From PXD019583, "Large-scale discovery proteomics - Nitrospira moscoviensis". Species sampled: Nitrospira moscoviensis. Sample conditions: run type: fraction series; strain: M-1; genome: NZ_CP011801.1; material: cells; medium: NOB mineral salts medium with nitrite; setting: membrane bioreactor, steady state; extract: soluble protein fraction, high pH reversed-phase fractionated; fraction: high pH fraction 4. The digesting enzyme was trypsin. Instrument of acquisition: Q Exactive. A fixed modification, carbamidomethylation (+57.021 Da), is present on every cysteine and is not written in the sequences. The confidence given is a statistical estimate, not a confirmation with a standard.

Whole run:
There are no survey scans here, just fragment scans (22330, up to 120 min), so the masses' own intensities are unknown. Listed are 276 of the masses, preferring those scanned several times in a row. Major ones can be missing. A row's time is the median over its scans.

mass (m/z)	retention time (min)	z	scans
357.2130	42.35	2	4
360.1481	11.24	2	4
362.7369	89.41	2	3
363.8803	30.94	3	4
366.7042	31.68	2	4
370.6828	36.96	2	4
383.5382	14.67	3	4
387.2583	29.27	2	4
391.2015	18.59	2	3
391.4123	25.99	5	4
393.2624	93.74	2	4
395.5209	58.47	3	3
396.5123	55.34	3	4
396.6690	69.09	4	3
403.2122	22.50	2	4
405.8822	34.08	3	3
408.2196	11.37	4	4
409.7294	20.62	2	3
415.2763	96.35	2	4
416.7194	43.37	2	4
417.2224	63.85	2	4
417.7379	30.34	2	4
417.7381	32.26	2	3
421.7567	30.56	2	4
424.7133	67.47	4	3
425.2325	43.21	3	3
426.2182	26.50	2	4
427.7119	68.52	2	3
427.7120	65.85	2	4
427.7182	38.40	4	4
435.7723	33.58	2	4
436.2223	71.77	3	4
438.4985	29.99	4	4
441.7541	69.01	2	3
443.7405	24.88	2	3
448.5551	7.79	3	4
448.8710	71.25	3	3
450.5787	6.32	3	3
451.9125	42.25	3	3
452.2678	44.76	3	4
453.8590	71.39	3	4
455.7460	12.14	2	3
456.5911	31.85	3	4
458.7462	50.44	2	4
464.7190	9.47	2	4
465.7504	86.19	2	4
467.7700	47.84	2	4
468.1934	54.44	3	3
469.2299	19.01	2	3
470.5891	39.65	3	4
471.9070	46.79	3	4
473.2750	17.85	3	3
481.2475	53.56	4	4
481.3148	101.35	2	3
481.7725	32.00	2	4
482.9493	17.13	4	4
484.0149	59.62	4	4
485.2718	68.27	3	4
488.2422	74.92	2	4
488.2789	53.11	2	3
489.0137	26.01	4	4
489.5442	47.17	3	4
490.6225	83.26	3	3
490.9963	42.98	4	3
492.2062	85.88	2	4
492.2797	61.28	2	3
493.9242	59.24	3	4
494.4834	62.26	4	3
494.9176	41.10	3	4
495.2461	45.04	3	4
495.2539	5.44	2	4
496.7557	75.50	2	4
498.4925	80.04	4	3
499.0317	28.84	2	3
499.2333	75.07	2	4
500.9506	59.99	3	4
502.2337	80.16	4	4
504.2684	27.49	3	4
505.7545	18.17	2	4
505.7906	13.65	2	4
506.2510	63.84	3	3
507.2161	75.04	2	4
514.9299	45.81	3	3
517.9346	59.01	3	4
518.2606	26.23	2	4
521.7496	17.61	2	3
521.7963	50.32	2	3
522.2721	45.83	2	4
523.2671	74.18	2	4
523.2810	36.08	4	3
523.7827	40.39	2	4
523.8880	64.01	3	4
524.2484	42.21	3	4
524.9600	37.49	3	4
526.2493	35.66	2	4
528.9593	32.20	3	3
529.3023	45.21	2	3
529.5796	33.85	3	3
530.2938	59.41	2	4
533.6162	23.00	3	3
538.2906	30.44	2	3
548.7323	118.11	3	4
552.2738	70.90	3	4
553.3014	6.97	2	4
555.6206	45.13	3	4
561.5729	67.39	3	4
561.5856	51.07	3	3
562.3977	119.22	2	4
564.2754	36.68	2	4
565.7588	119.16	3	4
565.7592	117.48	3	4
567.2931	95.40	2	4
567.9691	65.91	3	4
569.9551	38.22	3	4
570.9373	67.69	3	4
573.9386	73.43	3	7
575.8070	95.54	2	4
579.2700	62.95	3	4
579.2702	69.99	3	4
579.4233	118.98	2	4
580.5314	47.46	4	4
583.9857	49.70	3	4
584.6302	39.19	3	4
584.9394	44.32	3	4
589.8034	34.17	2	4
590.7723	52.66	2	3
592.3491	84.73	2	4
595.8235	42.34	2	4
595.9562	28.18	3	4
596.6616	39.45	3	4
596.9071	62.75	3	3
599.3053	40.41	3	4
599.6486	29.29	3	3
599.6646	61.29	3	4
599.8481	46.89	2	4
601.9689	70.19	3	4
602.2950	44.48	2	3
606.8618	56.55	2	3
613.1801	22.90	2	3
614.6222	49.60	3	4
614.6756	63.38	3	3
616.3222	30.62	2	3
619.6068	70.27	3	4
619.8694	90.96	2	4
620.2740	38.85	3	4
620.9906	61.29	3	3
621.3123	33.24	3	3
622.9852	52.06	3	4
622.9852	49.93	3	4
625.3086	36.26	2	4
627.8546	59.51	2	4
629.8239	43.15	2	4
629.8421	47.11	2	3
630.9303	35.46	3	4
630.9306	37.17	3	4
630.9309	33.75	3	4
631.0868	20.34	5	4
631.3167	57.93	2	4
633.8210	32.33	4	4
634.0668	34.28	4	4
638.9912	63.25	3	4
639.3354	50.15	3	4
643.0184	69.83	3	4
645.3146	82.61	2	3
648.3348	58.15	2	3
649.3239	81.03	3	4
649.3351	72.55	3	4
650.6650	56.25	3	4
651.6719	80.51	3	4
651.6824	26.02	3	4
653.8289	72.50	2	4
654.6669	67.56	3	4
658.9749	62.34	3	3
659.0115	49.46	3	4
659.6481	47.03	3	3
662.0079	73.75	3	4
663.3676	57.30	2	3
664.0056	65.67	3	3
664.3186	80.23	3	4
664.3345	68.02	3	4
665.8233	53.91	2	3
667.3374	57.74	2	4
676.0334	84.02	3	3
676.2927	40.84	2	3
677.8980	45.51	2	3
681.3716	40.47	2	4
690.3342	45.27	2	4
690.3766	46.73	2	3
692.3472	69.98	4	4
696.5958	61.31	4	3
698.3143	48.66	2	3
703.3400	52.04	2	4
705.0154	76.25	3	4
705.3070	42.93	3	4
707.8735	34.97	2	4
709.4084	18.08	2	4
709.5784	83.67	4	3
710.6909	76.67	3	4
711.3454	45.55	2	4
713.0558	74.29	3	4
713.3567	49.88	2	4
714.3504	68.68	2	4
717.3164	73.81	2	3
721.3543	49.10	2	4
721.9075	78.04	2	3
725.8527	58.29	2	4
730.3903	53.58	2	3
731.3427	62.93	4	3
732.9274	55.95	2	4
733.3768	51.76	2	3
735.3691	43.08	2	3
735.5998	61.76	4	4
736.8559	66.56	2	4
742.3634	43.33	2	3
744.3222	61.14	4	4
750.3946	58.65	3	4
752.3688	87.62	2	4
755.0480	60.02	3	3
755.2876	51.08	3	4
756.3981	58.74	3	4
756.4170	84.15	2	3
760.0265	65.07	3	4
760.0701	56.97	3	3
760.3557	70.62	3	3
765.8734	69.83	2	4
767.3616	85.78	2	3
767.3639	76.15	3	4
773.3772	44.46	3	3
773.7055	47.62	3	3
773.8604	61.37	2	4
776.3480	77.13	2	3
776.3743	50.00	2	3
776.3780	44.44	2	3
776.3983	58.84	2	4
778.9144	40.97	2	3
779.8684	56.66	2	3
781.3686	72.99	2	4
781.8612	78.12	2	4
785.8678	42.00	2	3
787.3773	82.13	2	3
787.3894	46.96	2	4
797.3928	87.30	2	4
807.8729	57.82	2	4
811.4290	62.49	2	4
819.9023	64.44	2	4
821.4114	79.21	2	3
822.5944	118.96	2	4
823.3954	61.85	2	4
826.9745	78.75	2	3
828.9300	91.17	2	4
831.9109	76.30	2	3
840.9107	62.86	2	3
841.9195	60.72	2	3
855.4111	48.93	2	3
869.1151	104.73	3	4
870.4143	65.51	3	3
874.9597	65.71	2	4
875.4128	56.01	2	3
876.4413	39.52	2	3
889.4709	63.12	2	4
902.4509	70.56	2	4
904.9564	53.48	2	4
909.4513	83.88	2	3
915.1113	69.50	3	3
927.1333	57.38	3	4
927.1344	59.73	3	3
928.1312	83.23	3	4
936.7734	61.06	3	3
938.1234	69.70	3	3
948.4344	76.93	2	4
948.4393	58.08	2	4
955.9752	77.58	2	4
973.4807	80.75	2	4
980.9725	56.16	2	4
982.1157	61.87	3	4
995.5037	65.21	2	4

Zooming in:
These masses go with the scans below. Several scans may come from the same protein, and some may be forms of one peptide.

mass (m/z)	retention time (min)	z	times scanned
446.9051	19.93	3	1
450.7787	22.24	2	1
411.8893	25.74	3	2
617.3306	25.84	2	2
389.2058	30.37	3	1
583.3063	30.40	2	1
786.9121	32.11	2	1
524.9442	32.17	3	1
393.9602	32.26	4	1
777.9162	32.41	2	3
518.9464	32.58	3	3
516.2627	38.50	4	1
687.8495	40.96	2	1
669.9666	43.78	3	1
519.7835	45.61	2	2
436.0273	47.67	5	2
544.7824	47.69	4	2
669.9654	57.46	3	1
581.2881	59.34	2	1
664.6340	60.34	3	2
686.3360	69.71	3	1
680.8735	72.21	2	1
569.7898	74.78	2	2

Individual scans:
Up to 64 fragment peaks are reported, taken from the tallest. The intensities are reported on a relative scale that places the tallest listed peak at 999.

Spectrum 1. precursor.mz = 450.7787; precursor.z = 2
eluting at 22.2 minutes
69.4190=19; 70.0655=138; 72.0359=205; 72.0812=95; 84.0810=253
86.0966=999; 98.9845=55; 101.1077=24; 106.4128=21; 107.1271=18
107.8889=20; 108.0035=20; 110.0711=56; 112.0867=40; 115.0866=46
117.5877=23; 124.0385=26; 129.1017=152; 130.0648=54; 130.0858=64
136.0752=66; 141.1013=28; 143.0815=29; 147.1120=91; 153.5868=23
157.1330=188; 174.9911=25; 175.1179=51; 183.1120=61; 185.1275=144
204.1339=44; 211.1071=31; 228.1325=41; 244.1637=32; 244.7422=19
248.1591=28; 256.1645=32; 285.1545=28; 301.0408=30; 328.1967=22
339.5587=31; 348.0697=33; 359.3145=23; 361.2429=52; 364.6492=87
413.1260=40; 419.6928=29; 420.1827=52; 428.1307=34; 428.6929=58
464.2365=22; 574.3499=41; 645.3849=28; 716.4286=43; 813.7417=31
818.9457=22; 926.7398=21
Interpretation: LAAAGGVITK
Conf.: firm, 99%
Peak identities:
ion	m/z
y1	147.11
y2	248.16
y3	361.24
y6	574.35
y7	645.38
y8	716.43
b2	185.13
b3	256.16
y1-H2O	129.10
y1-NH3	130.09
a2	157.13
internal AA-CO	115.09
internal AA	143.08
internal AGGV	285.15
imm V	72.08
imm K-NH3	84.08
imm L/I	86.10
imm K	101.11

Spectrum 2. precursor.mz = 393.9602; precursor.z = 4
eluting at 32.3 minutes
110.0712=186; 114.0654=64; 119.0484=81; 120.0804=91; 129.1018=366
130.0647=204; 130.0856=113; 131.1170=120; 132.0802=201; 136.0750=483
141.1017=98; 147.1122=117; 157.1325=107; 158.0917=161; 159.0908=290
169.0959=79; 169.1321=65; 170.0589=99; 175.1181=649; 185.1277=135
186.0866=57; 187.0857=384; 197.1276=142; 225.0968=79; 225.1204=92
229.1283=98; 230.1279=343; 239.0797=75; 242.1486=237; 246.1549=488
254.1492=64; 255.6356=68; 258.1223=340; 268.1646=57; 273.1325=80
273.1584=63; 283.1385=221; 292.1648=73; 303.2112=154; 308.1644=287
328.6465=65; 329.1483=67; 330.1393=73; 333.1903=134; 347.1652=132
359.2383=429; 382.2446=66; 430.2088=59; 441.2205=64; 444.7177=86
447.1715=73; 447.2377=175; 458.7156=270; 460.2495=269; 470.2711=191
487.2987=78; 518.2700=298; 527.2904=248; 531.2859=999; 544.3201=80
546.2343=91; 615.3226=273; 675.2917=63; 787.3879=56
Interpretation: IQVHGHDELGQLAR
Conf.: firm, 99%
Peak identities:
ion	m/z
y1	175.12
y2	246.15
y3	359.24
y4	487.30
y5	544.32
b2	242.15
b7	787.39
b8^2	458.72
y1-NH3	158.09
y2-NH3	229.13
y4-NH3	470.27
y5-NH3	527.29
b2-NH3	225.12
b5-NH3	518.27
internal HGHD	447.17
imm H	110.07

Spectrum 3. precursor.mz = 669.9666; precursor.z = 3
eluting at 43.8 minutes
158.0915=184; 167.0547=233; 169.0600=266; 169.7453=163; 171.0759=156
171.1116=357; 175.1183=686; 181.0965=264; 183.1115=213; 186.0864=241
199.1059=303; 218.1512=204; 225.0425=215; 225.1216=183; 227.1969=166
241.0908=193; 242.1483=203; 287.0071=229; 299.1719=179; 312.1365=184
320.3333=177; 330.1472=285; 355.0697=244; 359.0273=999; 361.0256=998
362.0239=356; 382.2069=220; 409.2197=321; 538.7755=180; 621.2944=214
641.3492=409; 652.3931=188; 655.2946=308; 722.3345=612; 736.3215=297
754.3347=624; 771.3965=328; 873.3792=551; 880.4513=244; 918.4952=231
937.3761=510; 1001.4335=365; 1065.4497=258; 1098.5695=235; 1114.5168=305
Interpretation: LGQSDPTMLQHDM(ox)EAYR
Conf.: firm, 99%
Peak identities:
ion	m/z
y1	175.12
y3	409.22
y7	937.38
y8	1065.45
y10^2	655.29
y12^2	754.33
b2	171.11
b3	299.17
y1-NH3	158.09
y5-CH4SO	621.29
y6-CH4SO	736.32
y7-CH4SO	873.38
y12-CH4SO^2	722.33
internal PTM-H2O	312.14
internal PTM	330.15

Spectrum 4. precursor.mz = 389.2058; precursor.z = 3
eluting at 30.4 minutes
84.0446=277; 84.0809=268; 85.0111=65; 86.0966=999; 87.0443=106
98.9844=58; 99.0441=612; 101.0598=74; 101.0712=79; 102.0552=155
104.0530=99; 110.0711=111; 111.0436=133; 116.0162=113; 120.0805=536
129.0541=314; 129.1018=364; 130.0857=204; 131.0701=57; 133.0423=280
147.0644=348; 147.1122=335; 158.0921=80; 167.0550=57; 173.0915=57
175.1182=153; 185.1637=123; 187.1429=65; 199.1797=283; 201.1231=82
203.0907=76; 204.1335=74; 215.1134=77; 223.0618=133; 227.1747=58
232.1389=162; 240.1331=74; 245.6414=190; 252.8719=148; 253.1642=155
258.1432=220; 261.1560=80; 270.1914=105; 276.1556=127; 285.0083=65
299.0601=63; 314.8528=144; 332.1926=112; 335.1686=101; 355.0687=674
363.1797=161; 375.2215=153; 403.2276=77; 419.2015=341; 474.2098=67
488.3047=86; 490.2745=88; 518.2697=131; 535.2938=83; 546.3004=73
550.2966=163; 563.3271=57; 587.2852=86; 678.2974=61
Interpretation: FRDVCLVEK
Conf.: firm, 99%
Peak identities:
ion	m/z
y1	147.11
y2	276.16
y3	375.22
y4	488.30
b3	419.20
b4	518.27
b5	678.30
y1-H2O	129.10
y1-NH3	130.09
y2-H2O	258.14
a4	490.27
imm E-H2O	84.04
imm K-NH3	84.08
imm L/I	86.10
imm E	102.06
imm F	120.08
imm C(cam)	133.04

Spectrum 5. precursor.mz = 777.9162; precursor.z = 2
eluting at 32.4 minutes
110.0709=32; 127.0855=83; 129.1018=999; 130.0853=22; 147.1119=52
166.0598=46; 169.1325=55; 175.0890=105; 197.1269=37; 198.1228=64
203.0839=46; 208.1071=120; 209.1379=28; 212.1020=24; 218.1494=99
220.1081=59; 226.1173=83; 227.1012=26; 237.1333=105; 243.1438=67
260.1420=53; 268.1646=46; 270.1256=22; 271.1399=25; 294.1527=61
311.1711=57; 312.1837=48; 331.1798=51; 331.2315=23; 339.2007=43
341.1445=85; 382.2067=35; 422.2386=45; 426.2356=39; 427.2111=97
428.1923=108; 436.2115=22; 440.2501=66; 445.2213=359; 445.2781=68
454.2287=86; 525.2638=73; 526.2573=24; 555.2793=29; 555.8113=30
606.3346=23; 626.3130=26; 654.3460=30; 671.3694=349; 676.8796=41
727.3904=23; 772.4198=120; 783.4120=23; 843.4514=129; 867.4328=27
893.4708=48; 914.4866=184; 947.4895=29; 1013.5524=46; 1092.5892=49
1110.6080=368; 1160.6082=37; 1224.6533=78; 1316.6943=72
Interpretation: AMKNPVAATPENIAK
Conf.: firm, 99%
Peak identities:
ion	m/z
y1	147.11
y2	218.15
y3	331.23
y4	445.28
y6	671.37
y7	772.42
y8	843.45
y8^2	422.24
y9	914.49
y10	1013.55
y11	1110.61
y11^2	555.81
y12	1224.65
y13^2	676.88
b2	203.08
b3	331.18
b4	445.22
b8	783.41
y1-H2O	129.10
y1-NH3	130.09
y6-NH3	654.35
y11-H2O	1092.59
b4-H2O	427.21
b4-NH3	428.19
b9-NH3	867.43
a2	175.09
internal PV-CO	169.13
internal PV	197.13
internal NP	212.10
internal PE	227.10
internal KN	243.14
internal MK	260.14
internal PVA	268.16
internal NPV	311.17
internal PVAA	339.20
internal PEN	341.14
internal NPVA	382.21
internal PVAAT	440.25
internal PENI	454.23
internal PENIA	525.26

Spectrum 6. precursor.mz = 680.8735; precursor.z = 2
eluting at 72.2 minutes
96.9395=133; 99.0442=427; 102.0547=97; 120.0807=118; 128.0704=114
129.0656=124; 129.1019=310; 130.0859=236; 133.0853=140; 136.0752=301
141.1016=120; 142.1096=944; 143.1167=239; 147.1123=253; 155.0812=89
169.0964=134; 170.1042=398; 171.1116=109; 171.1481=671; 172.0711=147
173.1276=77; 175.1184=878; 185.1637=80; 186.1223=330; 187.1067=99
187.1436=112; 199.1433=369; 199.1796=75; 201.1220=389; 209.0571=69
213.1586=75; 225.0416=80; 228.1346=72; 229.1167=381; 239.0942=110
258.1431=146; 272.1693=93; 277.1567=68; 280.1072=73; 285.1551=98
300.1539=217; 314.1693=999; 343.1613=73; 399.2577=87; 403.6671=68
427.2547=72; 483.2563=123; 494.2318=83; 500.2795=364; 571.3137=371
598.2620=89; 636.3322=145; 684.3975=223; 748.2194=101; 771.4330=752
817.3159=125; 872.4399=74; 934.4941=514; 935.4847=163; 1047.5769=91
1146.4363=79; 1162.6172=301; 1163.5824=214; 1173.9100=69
Interpretation: VVDLYSIAPIDR
Conf.: firm, 99%
Peak identities:
ion	m/z
y1	175.12
y4	500.28
y5	571.31
y6	684.40
y7	771.43
y8	934.49
y9	1047.58
y10	1162.62
b2	199.14
b3	314.17
b4	427.25
y4-NH3	483.26
a2	171.15
a4	399.26
internal AP-CO	141.10
internal AP	169.10
internal SI-CO	173.13
internal SI	201.12
internal DL	229.12
imm Y	136.08

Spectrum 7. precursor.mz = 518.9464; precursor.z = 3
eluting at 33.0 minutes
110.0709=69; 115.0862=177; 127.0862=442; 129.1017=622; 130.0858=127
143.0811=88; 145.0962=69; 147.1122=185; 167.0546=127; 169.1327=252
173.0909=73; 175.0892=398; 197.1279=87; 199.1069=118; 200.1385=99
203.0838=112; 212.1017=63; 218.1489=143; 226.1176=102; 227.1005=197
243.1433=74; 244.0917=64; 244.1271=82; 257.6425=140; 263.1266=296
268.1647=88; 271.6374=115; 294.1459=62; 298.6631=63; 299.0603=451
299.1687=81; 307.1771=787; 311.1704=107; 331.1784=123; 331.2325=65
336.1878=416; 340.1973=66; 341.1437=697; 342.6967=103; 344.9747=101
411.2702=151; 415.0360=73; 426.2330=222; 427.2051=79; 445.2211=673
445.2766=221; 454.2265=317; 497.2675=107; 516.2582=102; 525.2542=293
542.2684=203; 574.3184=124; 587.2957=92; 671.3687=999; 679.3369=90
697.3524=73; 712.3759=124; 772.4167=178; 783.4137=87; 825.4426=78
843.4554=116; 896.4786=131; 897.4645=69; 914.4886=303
The same neutral mass as scan 5, at another charge. The peaks in common include scan 5's y1, y2, y3, y4, y6, y7, y8 and y9.
Interpretation: AMKNPVAATPENIAK
Conf.: firm, 99%
Peak identities:
ion	m/z
y1	147.11
y2	218.15
y3	331.23
y4	445.28
y5	574.32
y6	671.37
y6^2	336.19
y7	772.42
y8	843.46
y9	914.49
b2	203.08
b3	331.18
b4	445.22
b5	542.27
b5^2	271.64
b7	712.38
b8	783.41
y1-H2O	129.10
y1-NH3	130.09
y2-H2O	200.14
y8-H2O	825.44
y9-H2O	896.48
y9-NH3	897.46
b5-NH3^2	263.13
a2	175.09
internal AA-CO	115.09
internal AA	143.08
internal AT-CO	145.10
internal PV-CO	169.13
internal AT	173.09
internal PV	197.13
internal TP	199.11
internal NP	212.10
internal AAT-H2O	226.12
internal PE	227.10
internal KN	243.14
internal EN	244.09
internal AAT	244.13
internal PVA	268.16
internal NIA	299.17
internal NPV	311.17
internal KNP	340.20
internal PEN	341.14
internal PENI	454.23

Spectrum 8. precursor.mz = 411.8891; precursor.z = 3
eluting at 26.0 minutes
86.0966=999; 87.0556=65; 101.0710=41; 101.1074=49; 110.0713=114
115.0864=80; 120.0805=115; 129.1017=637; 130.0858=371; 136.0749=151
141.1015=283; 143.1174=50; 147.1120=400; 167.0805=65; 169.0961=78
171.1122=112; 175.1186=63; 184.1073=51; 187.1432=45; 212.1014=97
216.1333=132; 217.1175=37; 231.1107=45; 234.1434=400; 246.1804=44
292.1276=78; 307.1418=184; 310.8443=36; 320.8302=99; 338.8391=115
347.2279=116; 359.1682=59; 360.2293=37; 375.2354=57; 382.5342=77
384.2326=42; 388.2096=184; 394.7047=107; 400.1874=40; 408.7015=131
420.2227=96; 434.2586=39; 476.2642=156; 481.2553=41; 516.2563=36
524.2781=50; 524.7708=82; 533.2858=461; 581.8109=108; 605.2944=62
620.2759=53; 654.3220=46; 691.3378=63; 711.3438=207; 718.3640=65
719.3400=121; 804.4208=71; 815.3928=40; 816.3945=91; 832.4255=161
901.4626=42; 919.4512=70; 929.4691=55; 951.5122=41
Interpretation: APNSDRFVLSK
Conf.: firm, 99%
Peak identities:
ion	m/z
y1	147.11
y2	234.14
y3	347.23
y6^2	375.24
y8	951.51
y8^2	476.26
y9^2	533.29
y10^2	581.81
y10^3	388.21
b2	169.10
y1-H2O	129.10
y1-NH3	130.09
y2-H2O	216.13
y2-NH3	217.12
y9-H2O^2	524.28
y9-NH3^2	524.77
a2	141.10
internal PN-CO	184.11
internal PN	212.10
internal SDR	359.17
internal FVL	360.23
imm L/I	86.10
imm N	87.06
imm K	101.11
imm F	120.08

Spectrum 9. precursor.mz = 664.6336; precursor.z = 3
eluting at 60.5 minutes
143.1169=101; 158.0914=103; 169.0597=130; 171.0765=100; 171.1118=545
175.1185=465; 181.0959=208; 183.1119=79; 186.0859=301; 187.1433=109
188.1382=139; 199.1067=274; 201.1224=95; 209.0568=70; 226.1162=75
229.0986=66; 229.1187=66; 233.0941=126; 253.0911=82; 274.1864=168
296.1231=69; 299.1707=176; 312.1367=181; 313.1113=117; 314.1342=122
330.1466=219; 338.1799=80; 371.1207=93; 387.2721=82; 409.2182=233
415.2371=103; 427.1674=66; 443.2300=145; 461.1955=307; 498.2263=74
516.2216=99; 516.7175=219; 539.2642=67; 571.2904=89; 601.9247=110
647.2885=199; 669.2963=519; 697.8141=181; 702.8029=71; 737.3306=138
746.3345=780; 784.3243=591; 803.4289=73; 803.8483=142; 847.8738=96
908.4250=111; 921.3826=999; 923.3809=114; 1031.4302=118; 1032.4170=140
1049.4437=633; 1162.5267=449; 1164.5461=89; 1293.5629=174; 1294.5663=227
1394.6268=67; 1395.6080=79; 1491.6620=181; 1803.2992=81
Relative to scan 3, this peptide measures about 16.00 Da lighter. The peaks in common include scan 3's b2, b3, y1 and y3. Moved by the same mass, divided by the ion's charge: scan 3's y7 to 921.38, y8 to 1049.44, y10^2 to 647.29, y12^2 to 746.33.
Interpretation: LGQSDPTMLQHDMEAYR
Conf.: firm, 99%
Peak identities:
ion	m/z
y1	175.12
y2	338.18
y3	409.22
y5	669.30
y6	784.32
y7	921.38
y7^2	461.20
y8	1049.44
y9	1162.53
y10	1293.56
y10^2	647.29
y11	1394.63
y11^2	697.81
y12	1491.66
y12^2	746.33
y13^2	803.85
b2	171.11
b3	299.17
y1-NH3	158.09
y8-H2O	1031.43
y8-NH3	1032.42
y8-H2O^2	516.22
y8-NH3^2	516.72
y12-H2O^2	737.33
a2	143.12
internal PT-H2O	181.10
internal GQ	186.09
internal PT	199.11
internal TM	233.09
internal HD	253.09
internal DPT-H2O	296.12
internal PTM-H2O	312.14
internal DPT	314.13
internal PTM	330.15
internal PTML	443.23
internal PTMLQ	571.29
y10+i	1294.57

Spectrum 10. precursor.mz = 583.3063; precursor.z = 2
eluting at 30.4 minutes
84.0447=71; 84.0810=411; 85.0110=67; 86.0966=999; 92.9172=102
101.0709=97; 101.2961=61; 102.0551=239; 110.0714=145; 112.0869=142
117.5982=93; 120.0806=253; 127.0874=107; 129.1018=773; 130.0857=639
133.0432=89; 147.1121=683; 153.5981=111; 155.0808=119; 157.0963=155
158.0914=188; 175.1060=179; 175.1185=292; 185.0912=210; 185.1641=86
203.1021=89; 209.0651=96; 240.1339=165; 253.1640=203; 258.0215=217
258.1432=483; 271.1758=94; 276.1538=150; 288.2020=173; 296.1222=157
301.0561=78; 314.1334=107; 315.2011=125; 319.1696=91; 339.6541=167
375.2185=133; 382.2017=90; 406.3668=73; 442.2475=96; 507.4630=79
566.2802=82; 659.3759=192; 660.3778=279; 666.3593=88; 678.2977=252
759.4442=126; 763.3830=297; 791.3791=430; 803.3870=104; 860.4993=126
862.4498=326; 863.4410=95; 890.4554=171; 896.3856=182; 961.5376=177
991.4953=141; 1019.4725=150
The same neutral mass as scan 4, at another charge and at about the same time. Recurring here: scan 4's b5, y1, y2 and y3.
Interpretation: FRDVCLVEK
Conf.: good, 90%
Peak identities:
ion	m/z
y1	147.11
y2	276.15
y3	375.22
b5	678.30
b5^2	339.65
b6	791.38
b7	890.46
b8	1019.47
y1-H2O	129.10
y1-NH3	130.09
y2-H2O	258.14
a6	763.38
a7	862.45
a8	991.50
imm E-H2O	84.04
imm K-NH3	84.08
imm L/I	86.10
imm E	102.06
imm R-NH3	112.09
imm F	120.08
imm C(cam)	133.04

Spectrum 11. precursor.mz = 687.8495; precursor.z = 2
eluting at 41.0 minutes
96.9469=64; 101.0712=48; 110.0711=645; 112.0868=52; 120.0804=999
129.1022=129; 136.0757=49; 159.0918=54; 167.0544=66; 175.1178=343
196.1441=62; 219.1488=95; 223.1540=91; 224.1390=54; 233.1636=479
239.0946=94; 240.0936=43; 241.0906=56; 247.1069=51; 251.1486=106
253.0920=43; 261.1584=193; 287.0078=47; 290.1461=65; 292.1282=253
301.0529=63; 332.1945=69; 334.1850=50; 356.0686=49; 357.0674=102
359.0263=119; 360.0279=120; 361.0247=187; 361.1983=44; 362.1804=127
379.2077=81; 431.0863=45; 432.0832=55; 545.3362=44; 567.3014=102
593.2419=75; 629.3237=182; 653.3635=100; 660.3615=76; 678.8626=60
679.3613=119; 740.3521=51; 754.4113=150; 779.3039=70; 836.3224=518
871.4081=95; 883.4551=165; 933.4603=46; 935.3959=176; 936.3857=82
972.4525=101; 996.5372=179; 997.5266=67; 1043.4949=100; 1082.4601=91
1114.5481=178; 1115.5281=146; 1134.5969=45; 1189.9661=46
Interpretation: FIAATNQPLEDR
Conf.: good, 90%
Peak identities:
ion	m/z
y1	175.12
y2	290.15
y5	629.32
y7	871.41
y9	1043.49
y10	1114.55
b2	261.16
b3	332.19
y6-NH3	740.35
a2	233.16
imm Q	101.07
imm R-NH3	112.09
imm F	120.08
Further peaks fit a co-eluting peptide: SGFFVGGESCNGR (2+, m/z 687.30): b3 292.13, y5 593.24, y7 779.30, y8 836.32, y9 935.40, y10 1082.46

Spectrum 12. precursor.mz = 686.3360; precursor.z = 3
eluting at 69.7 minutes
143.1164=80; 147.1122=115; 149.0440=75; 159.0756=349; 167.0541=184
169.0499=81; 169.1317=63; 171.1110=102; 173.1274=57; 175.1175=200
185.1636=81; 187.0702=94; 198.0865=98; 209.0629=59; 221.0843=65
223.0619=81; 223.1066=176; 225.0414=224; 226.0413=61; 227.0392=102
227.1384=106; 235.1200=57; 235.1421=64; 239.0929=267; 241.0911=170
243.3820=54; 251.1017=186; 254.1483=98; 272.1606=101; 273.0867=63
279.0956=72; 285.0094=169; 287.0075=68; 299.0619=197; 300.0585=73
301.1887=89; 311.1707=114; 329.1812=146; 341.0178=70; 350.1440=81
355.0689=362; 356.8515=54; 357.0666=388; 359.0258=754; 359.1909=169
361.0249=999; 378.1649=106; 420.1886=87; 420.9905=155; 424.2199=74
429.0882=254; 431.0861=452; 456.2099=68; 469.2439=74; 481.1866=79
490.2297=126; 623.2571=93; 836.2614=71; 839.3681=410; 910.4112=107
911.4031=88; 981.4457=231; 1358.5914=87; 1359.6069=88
Interpretation: SALGTGLVDYVAAPHDMPDK
Conf.: firm, 99%
Peak identities:
ion	m/z
y1	147.11
y3	359.19
y4	490.23
y7	839.37
y7^2	420.19
y8	910.41
y9	981.45
y12	1358.59
b2	159.08
b3	272.16
b4	329.18
b3-H2O	254.15
b4-H2O	311.17
b6-H2O	469.24
internal PHD	350.14
internal VDY	378.16
internal PHDM	481.19

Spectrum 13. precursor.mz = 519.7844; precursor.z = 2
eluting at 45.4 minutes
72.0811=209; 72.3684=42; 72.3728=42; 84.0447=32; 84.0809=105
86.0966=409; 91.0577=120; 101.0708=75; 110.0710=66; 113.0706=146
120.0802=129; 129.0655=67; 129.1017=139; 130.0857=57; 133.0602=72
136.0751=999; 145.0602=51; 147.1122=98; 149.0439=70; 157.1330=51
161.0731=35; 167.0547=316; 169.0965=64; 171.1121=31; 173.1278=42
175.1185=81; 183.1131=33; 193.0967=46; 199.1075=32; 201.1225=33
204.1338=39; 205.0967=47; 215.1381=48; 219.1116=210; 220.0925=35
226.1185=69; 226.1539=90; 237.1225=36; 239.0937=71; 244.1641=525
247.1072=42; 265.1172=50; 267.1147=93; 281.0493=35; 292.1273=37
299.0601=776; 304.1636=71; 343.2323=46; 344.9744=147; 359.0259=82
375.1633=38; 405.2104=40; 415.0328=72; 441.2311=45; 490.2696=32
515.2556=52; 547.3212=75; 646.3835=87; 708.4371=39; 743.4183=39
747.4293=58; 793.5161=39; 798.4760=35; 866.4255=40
Interpretation: AGYTVGFVPK
Conf.: firm, 99%
Peak identities:
ion	m/z
y1	147.11
y2	244.16
y3	343.23
y5	547.32
y6	646.38
y7	747.43
b2	129.07
b3	292.13
y1-H2O	129.10
y1-NH3	130.09
y2-H2O	226.15
b4-H2O	375.16
a2	101.07
internal VGF	304.16
internal TVGF	405.21
imm V	72.08
imm K-NH3	84.08
imm F	120.08
imm Y	136.08

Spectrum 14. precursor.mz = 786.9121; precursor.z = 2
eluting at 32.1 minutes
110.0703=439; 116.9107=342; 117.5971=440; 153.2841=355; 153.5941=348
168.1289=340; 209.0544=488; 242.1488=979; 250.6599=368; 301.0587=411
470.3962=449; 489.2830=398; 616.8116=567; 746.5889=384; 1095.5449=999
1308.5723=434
Interpretation: IQVHGHDELGQLAR
Conf.: tentative, 60%
Peak identities:
ion	m/z
y10	1095.54
y11^2	616.81
b2	242.15
imm H	110.07

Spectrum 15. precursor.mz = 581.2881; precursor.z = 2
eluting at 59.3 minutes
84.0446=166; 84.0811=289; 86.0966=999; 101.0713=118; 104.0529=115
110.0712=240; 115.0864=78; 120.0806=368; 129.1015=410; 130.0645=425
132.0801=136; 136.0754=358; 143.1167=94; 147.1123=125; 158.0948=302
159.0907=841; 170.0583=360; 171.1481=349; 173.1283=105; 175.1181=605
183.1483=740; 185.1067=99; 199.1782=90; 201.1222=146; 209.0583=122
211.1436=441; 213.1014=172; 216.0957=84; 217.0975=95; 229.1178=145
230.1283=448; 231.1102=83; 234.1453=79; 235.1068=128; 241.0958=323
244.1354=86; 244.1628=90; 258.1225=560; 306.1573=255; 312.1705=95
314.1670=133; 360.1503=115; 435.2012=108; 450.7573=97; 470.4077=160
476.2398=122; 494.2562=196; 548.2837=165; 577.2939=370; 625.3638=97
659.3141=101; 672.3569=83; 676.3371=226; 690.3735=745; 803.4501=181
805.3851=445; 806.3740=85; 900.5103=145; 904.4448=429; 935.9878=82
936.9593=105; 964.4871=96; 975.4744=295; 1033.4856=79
Interpretation: WAVEQIEMR
Conf.: firm, 99%
Peak identities:
ion	m/z
y1	175.12
y2	306.16
y3	435.20
y4	548.28
y5	676.34
y6	805.39
y7	904.44
y8	975.47
b2	258.12
y1-NH3	158.09
y5-NH3	659.31
a2	230.13
imm E-H2O	84.04
imm L/I	86.10
imm Q	101.07
imm M	104.05
imm W	159.09

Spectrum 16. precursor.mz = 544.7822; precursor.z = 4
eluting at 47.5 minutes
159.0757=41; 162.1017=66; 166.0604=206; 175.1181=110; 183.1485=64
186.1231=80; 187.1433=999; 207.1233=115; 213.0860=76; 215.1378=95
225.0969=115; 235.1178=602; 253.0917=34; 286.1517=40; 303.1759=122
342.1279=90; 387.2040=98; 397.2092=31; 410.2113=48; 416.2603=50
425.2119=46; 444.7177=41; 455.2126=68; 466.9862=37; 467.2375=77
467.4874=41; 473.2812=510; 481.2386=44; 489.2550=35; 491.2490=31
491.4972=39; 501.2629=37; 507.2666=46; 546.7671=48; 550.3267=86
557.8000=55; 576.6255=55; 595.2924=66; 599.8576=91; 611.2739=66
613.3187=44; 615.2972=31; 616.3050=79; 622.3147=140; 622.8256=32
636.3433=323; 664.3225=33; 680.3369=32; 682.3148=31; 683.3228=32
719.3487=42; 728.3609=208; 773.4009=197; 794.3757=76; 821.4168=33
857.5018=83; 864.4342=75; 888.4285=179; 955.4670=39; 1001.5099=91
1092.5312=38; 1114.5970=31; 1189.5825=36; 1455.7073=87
Interpretation: TIPHSGKPDELIDHYGIGAR
Conf.: firm, 99%
Peak identities:
ion	m/z
y1	175.12
y3	303.18
y4	416.26
y5	473.28
y6	636.34
y7	773.40
y7^2	387.20
y8	888.43
y8^2	444.72
y9	1001.51
y9^2	501.26
y10	1114.60
y10^2	557.80
y13	1455.71
y13^2	728.36
y16^2	864.43
y16^3	576.63
y17^4	466.99
y18^4	491.25
b2	215.14
b9^2	467.24
y3-NH3	286.15
y11-H2O^2	613.32
y13-H2O^2	719.35
a2	187.14
internal GK	186.12
internal PH-CO	207.12
internal PD	213.09
internal HS	225.10
internal PH	235.12
internal DH	253.09
internal PDE	342.13
internal HSGK	410.21
internal PDEL	455.21
internal PHSGK	507.27
internal PDELID	683.32
y18^4+i	491.50

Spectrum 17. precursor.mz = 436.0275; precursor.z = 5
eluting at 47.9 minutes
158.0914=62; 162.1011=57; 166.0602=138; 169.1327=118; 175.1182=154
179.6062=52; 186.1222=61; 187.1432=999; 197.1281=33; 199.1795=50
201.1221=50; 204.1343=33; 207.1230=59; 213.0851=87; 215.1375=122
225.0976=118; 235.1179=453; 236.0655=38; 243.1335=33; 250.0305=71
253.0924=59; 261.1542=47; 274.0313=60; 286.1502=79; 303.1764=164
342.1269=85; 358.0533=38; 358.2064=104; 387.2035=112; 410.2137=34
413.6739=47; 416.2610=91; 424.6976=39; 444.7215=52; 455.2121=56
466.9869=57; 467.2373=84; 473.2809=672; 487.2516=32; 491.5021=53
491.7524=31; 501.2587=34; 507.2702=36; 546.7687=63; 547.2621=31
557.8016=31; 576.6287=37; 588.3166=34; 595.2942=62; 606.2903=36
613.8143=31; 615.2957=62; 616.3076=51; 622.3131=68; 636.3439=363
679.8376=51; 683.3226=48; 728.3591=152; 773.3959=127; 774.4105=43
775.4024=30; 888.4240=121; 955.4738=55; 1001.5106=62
The same neutral mass as scan 16, in a different charge state and at about the same time. The peaks in common include that scan's y7^2, y8, y8^2, y9, y9^2, y10^2, y13^2 and y16^3.
Interpretation: TIPHSGKPDELIDHYGIGAR
Conf.: firm, 99%
Peak identities:
ion	m/z
y1	175.12
y3	303.18
y4	416.26
y5	473.28
y6	636.34
y7	773.40
y7^2	387.20
y8	888.42
y8^2	444.72
y9	1001.51
y9^2	501.26
y10^2	557.80
y11^2	622.31
y12^2	679.84
y13^2	728.36
y16^3	576.63
b2	215.14
b9^2	467.24
y1-NH3	158.09
y3-NH3	286.15
y11-NH3^2	613.81
b2-H2O	197.13
a2	187.14
internal GK	186.12
internal PH-CO	207.12
internal PD	213.09
internal HS	225.10
internal PH	235.12
internal EL	243.13
internal DH	253.09
internal PDE	342.13
internal HSGK	410.21
internal PDEL	455.21
internal PDELID	683.32

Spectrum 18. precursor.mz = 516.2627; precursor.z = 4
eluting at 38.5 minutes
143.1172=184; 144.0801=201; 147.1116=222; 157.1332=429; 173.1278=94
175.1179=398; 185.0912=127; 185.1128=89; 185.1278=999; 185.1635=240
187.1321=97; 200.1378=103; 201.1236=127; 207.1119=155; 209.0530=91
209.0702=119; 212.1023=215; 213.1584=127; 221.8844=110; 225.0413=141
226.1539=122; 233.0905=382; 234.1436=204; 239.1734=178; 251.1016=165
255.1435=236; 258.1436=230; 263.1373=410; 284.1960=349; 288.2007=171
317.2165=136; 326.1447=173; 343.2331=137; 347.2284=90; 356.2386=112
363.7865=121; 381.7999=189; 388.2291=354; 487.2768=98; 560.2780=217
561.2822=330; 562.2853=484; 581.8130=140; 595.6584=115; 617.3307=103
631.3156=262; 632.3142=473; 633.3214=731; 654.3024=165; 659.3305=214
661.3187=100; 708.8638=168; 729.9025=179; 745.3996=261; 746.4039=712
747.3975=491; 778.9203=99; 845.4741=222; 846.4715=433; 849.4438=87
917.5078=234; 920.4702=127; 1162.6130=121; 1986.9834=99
Relative to scan 8, this peptide measures about 828.38 Da heavier. Shared peaks include that scan's y1, y2, y3 and y10^2.
Interpretation: YDPNNPKAPNSDRFVLSK
Conf.: good, 90%
Peak identities:
ion	m/z
y1	147.11
y2	234.14
y3	347.23
y10	1162.61
y10^2	581.81
y11^2	617.33
y13^2	729.90
y7-H2O	846.47
a2	251.10

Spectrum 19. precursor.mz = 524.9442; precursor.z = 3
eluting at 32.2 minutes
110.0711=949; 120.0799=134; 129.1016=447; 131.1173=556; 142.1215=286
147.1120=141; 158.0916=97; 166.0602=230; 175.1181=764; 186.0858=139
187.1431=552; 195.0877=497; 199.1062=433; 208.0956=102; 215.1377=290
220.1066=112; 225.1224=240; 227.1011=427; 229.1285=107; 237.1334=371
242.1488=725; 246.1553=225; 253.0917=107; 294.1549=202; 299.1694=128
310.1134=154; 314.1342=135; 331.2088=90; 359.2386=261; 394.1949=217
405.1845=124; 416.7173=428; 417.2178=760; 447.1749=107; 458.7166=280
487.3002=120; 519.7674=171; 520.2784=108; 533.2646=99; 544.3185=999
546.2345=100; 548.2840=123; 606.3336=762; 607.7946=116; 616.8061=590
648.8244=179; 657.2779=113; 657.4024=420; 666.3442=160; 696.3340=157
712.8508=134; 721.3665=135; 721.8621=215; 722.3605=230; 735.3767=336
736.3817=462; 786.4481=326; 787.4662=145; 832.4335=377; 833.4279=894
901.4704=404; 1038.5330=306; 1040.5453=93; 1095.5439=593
Same neutral mass as scan 2, at another charge and at about the same time. The peaks in common include that scan's b2, b8^2, y1, y2, y3, y4 and y5.
Interpretation: IQVHGHDELGQLAR
Conf.: firm, 99%
Peak identities:
ion	m/z
y1	175.12
y2	246.16
y3	359.24
y4	487.30
y5	544.32
y6	657.40
y7	786.45
y8	901.47
y9	1038.53
y9^2	519.77
y10	1095.54
y10^2	548.28
y11^2	616.81
y12^2	666.34
b2	242.15
b7^2	394.19
b8^2	458.72
b11^2	607.79
y1-NH3	158.09
y2-NH3	229.13
y13-H2O^2	721.37
y13-NH3^2	721.86
b2-NH3	225.12
internal GQ	186.09
internal HG	195.09
internal VH	237.13
internal HD	253.09
internal VHG	294.15
internal LGQ	299.17
internal GHD	310.11
internal HGHD	447.17
imm H	110.07
y13-NH3^2+i	722.36

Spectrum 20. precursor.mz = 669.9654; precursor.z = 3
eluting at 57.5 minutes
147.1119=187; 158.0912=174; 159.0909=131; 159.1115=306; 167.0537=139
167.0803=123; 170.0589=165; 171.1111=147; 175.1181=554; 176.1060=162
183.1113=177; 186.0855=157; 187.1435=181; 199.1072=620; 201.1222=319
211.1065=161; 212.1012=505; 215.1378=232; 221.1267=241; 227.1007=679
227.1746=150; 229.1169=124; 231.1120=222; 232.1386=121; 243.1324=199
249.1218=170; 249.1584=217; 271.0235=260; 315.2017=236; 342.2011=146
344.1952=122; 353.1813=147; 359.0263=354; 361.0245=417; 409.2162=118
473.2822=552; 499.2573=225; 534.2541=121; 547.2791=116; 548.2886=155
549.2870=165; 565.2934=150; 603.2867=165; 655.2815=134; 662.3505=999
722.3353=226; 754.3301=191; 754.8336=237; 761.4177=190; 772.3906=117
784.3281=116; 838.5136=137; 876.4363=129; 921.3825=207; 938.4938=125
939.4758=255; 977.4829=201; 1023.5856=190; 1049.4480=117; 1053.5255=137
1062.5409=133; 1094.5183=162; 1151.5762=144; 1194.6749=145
The same precursor as scan 3, but 14 min later. A modification may sit on another residue here, which would move the fragments between the two sites. The peaks in common include scan 3's b2, y1, y3, y10^2 and y12^2.
Interpretation: LGQSDPTM(ox)LQHDMEAYR
Conf.: good, 90%
Peak identities:
ion	m/z
y1	175.12
y3	409.22
y6	784.33
y7	921.38
y8	1049.45
y10^2	655.28
y12^2	754.33
b2	171.11
y1-NH3	158.09
y12-CH4SO^2	722.34
y12^2+i	754.83

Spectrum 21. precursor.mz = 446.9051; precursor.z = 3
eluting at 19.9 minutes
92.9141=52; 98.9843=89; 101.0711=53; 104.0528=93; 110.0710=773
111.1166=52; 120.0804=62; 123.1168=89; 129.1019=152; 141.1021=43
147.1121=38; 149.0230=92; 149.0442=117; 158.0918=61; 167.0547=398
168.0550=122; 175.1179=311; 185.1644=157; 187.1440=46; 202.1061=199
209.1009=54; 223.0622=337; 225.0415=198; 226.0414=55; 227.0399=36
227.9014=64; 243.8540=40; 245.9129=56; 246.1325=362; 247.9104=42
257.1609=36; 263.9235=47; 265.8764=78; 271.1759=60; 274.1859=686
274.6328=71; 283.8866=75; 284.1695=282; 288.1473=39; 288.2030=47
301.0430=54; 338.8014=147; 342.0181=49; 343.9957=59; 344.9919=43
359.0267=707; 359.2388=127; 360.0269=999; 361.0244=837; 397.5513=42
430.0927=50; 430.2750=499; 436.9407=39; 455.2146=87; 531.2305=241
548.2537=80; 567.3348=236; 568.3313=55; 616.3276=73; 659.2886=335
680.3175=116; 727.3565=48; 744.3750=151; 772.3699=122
Interpretation: MRQDQIHAALR
Conf.: firm, 99%
Peak identities:
ion	m/z
y1	175.12
y2	288.20
y3	359.24
y4	430.28
y5	567.33
y5^2	284.17
b2	288.15
b4	531.23
b5	659.29
b6	772.37
b7^2	455.21
y1-NH3	158.09
y2-NH3	271.18
a6	744.38
imm Q	101.07
imm M	104.05
imm H	110.07

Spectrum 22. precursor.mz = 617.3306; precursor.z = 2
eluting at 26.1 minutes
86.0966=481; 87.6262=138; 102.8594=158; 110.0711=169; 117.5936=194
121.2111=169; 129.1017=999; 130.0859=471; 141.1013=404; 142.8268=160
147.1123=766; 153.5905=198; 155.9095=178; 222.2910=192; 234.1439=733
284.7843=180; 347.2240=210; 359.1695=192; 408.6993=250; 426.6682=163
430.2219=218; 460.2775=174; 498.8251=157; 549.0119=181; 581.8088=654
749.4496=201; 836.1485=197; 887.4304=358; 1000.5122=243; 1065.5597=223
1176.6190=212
Same neutral mass as scan 8, at another charge and at about the same time. Shared peaks include scan 8's y1, y2, y3 and y10^2.
Interpretation: APNSDRFVLSK
Conf.: firm, 99%
Peak identities:
ion	m/z
y1	147.11
y2	234.14
y3	347.22
y9	1065.56
y10^2	581.81
b8	887.43
b9	1000.51
y1-H2O	129.10
y1-NH3	130.09
a2	141.10
imm L/I	86.10

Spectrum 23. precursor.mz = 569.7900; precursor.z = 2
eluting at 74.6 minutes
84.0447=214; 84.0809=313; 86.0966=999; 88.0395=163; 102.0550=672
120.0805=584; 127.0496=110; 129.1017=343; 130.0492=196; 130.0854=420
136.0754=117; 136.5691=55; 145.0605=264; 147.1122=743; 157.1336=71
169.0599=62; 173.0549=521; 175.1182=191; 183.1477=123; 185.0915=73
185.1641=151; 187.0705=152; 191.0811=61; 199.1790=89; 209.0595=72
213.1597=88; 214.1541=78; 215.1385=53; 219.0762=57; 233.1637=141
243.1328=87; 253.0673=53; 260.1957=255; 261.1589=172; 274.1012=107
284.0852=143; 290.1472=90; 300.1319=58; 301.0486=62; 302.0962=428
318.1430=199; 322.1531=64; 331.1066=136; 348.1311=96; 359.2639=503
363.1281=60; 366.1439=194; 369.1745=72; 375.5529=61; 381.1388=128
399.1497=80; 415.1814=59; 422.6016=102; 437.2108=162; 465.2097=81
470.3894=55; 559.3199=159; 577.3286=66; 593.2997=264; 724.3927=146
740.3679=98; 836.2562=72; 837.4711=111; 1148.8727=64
Interpretation: DGELFW(diox)VIK
Conf.: fair, 80%
Runners-up: DGEIFW(diox)VIK, speculative, 10%
Peak identities for the first candidate:
ion	m/z
y1	147.11
y2	260.20
y3	359.26
y4	577.33
y5	724.39
y6	837.47
b2	173.05
b3	302.10
b4	415.18
y1-H2O	129.10
y1-NH3	130.09
y4-H2O	559.32
b3-H2O	284.09
a1	88.04
a2	145.06
a3	274.10
internal GE-H2O	169.06
internal VI-CO	185.16
internal GE	187.07
internal VI	213.16
internal EL-CO	215.14
internal LF-CO	233.16
internal EL	243.13
internal LF	261.16
internal W(diox)V-CO	290.15
internal W(diox)V	318.14
internal FW(diox)	366.14
internal FW(diox)V	465.21
imm E-H2O	84.04
imm K-NH3	84.08
imm L/I	86.10
imm E	102.06
imm F	120.08

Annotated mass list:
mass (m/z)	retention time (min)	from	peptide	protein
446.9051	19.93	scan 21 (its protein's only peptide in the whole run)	MRQDQIHAALR	nth (rests on one peptide)
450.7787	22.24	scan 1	LAAAGGVITK	Sigma54 dependent transcriptional regulator (A0A0K2GHV0)
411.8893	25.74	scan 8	APNSDRFVLSK	Tktl
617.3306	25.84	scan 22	APNSDRFVLSK	Tktl
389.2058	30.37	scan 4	FRDVCLVEK	Uncharacterized protein (A0A0K2G9B3)
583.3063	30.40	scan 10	FRDVCLVEK	Uncharacterized protein (A0A0K2G9B3)
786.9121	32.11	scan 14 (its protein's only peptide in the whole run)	IQVHGHDELGQLAR (uncertain)	histidine kinase (A0A0K2GJ87), if the peptide is right (rests on one peptide)
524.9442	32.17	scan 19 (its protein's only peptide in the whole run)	IQVHGHDELGQLAR	histidine kinase (A0A0K2GJ87) (rests on one peptide)
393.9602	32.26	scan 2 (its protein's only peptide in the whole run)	IQVHGHDELGQLAR	histidine kinase (A0A0K2GJ87) (rests on one peptide)
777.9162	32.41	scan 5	AMKNPVAATPENIAK	Putative Monoheme cytochrome c (A0A0K2GHH6)
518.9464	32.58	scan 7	AMKNPVAATPENIAK	Putative Monoheme cytochrome c (A0A0K2GHH6)
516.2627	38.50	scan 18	YDPNNPKAPNSDRFVLSK	Tktl
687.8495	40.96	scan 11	FIAATNQPLEDR	Sigma54 dependent transcriptional regulator (A0A0K2GHV0)
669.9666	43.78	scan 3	LGQSDPTMLQHDM(ox)EAYR	Tktl
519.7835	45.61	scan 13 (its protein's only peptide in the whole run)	AGYTVGFVPK	Lipoprotein (A0A0K2GC55) (rests on one peptide)
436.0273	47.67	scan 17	TIPHSGKPDELIDHYGIGAR	Tktl
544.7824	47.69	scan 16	TIPHSGKPDELIDHYGIGAR	Tktl
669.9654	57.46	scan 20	LGQSDPTM(ox)LQHDMEAYR	Tktl
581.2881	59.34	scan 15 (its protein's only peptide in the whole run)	WAVEQIEMR	HD domain-containing protein (A0A0K2G9F1) (rests on one peptide)
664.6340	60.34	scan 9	LGQSDPTMLQHDMEAYR	Tktl
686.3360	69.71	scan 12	SALGTGLVDYVAAPHDMPDK	protein-glutamate O-methyltransferase (A0A0K2GH53)
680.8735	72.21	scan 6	VVDLYSIAPIDR	Tktl
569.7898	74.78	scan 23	DGELFW(diox)VIK (I or L uncertain)	Putative Monoheme cytochrome c (A0A0K2GHH6)

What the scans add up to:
- Scans 1 and 11: 2 peptides of Sigma54 dependent transcriptional regulator (NITMOv2_4035, A0A0K2GHV0). These scans cover residues 302-313 and 451-460 of its 488 residues.
- Scans 3, 6, 8, 9, 16, 17, 18, 20 and 22: 5 peptides of Transketolase (Tktl, A0A0K2GG43). These scans cover residues 57-74, 186-202, 532-543 and 591-610 of its 621 residues.
- Scans 5, 7 and 23: 2 peptides of Putative Monoheme cytochrome c (NITMOv2_3685, A0A0K2GHH6). These scans cover residues 44-58 and 105-113 of its 149 residues.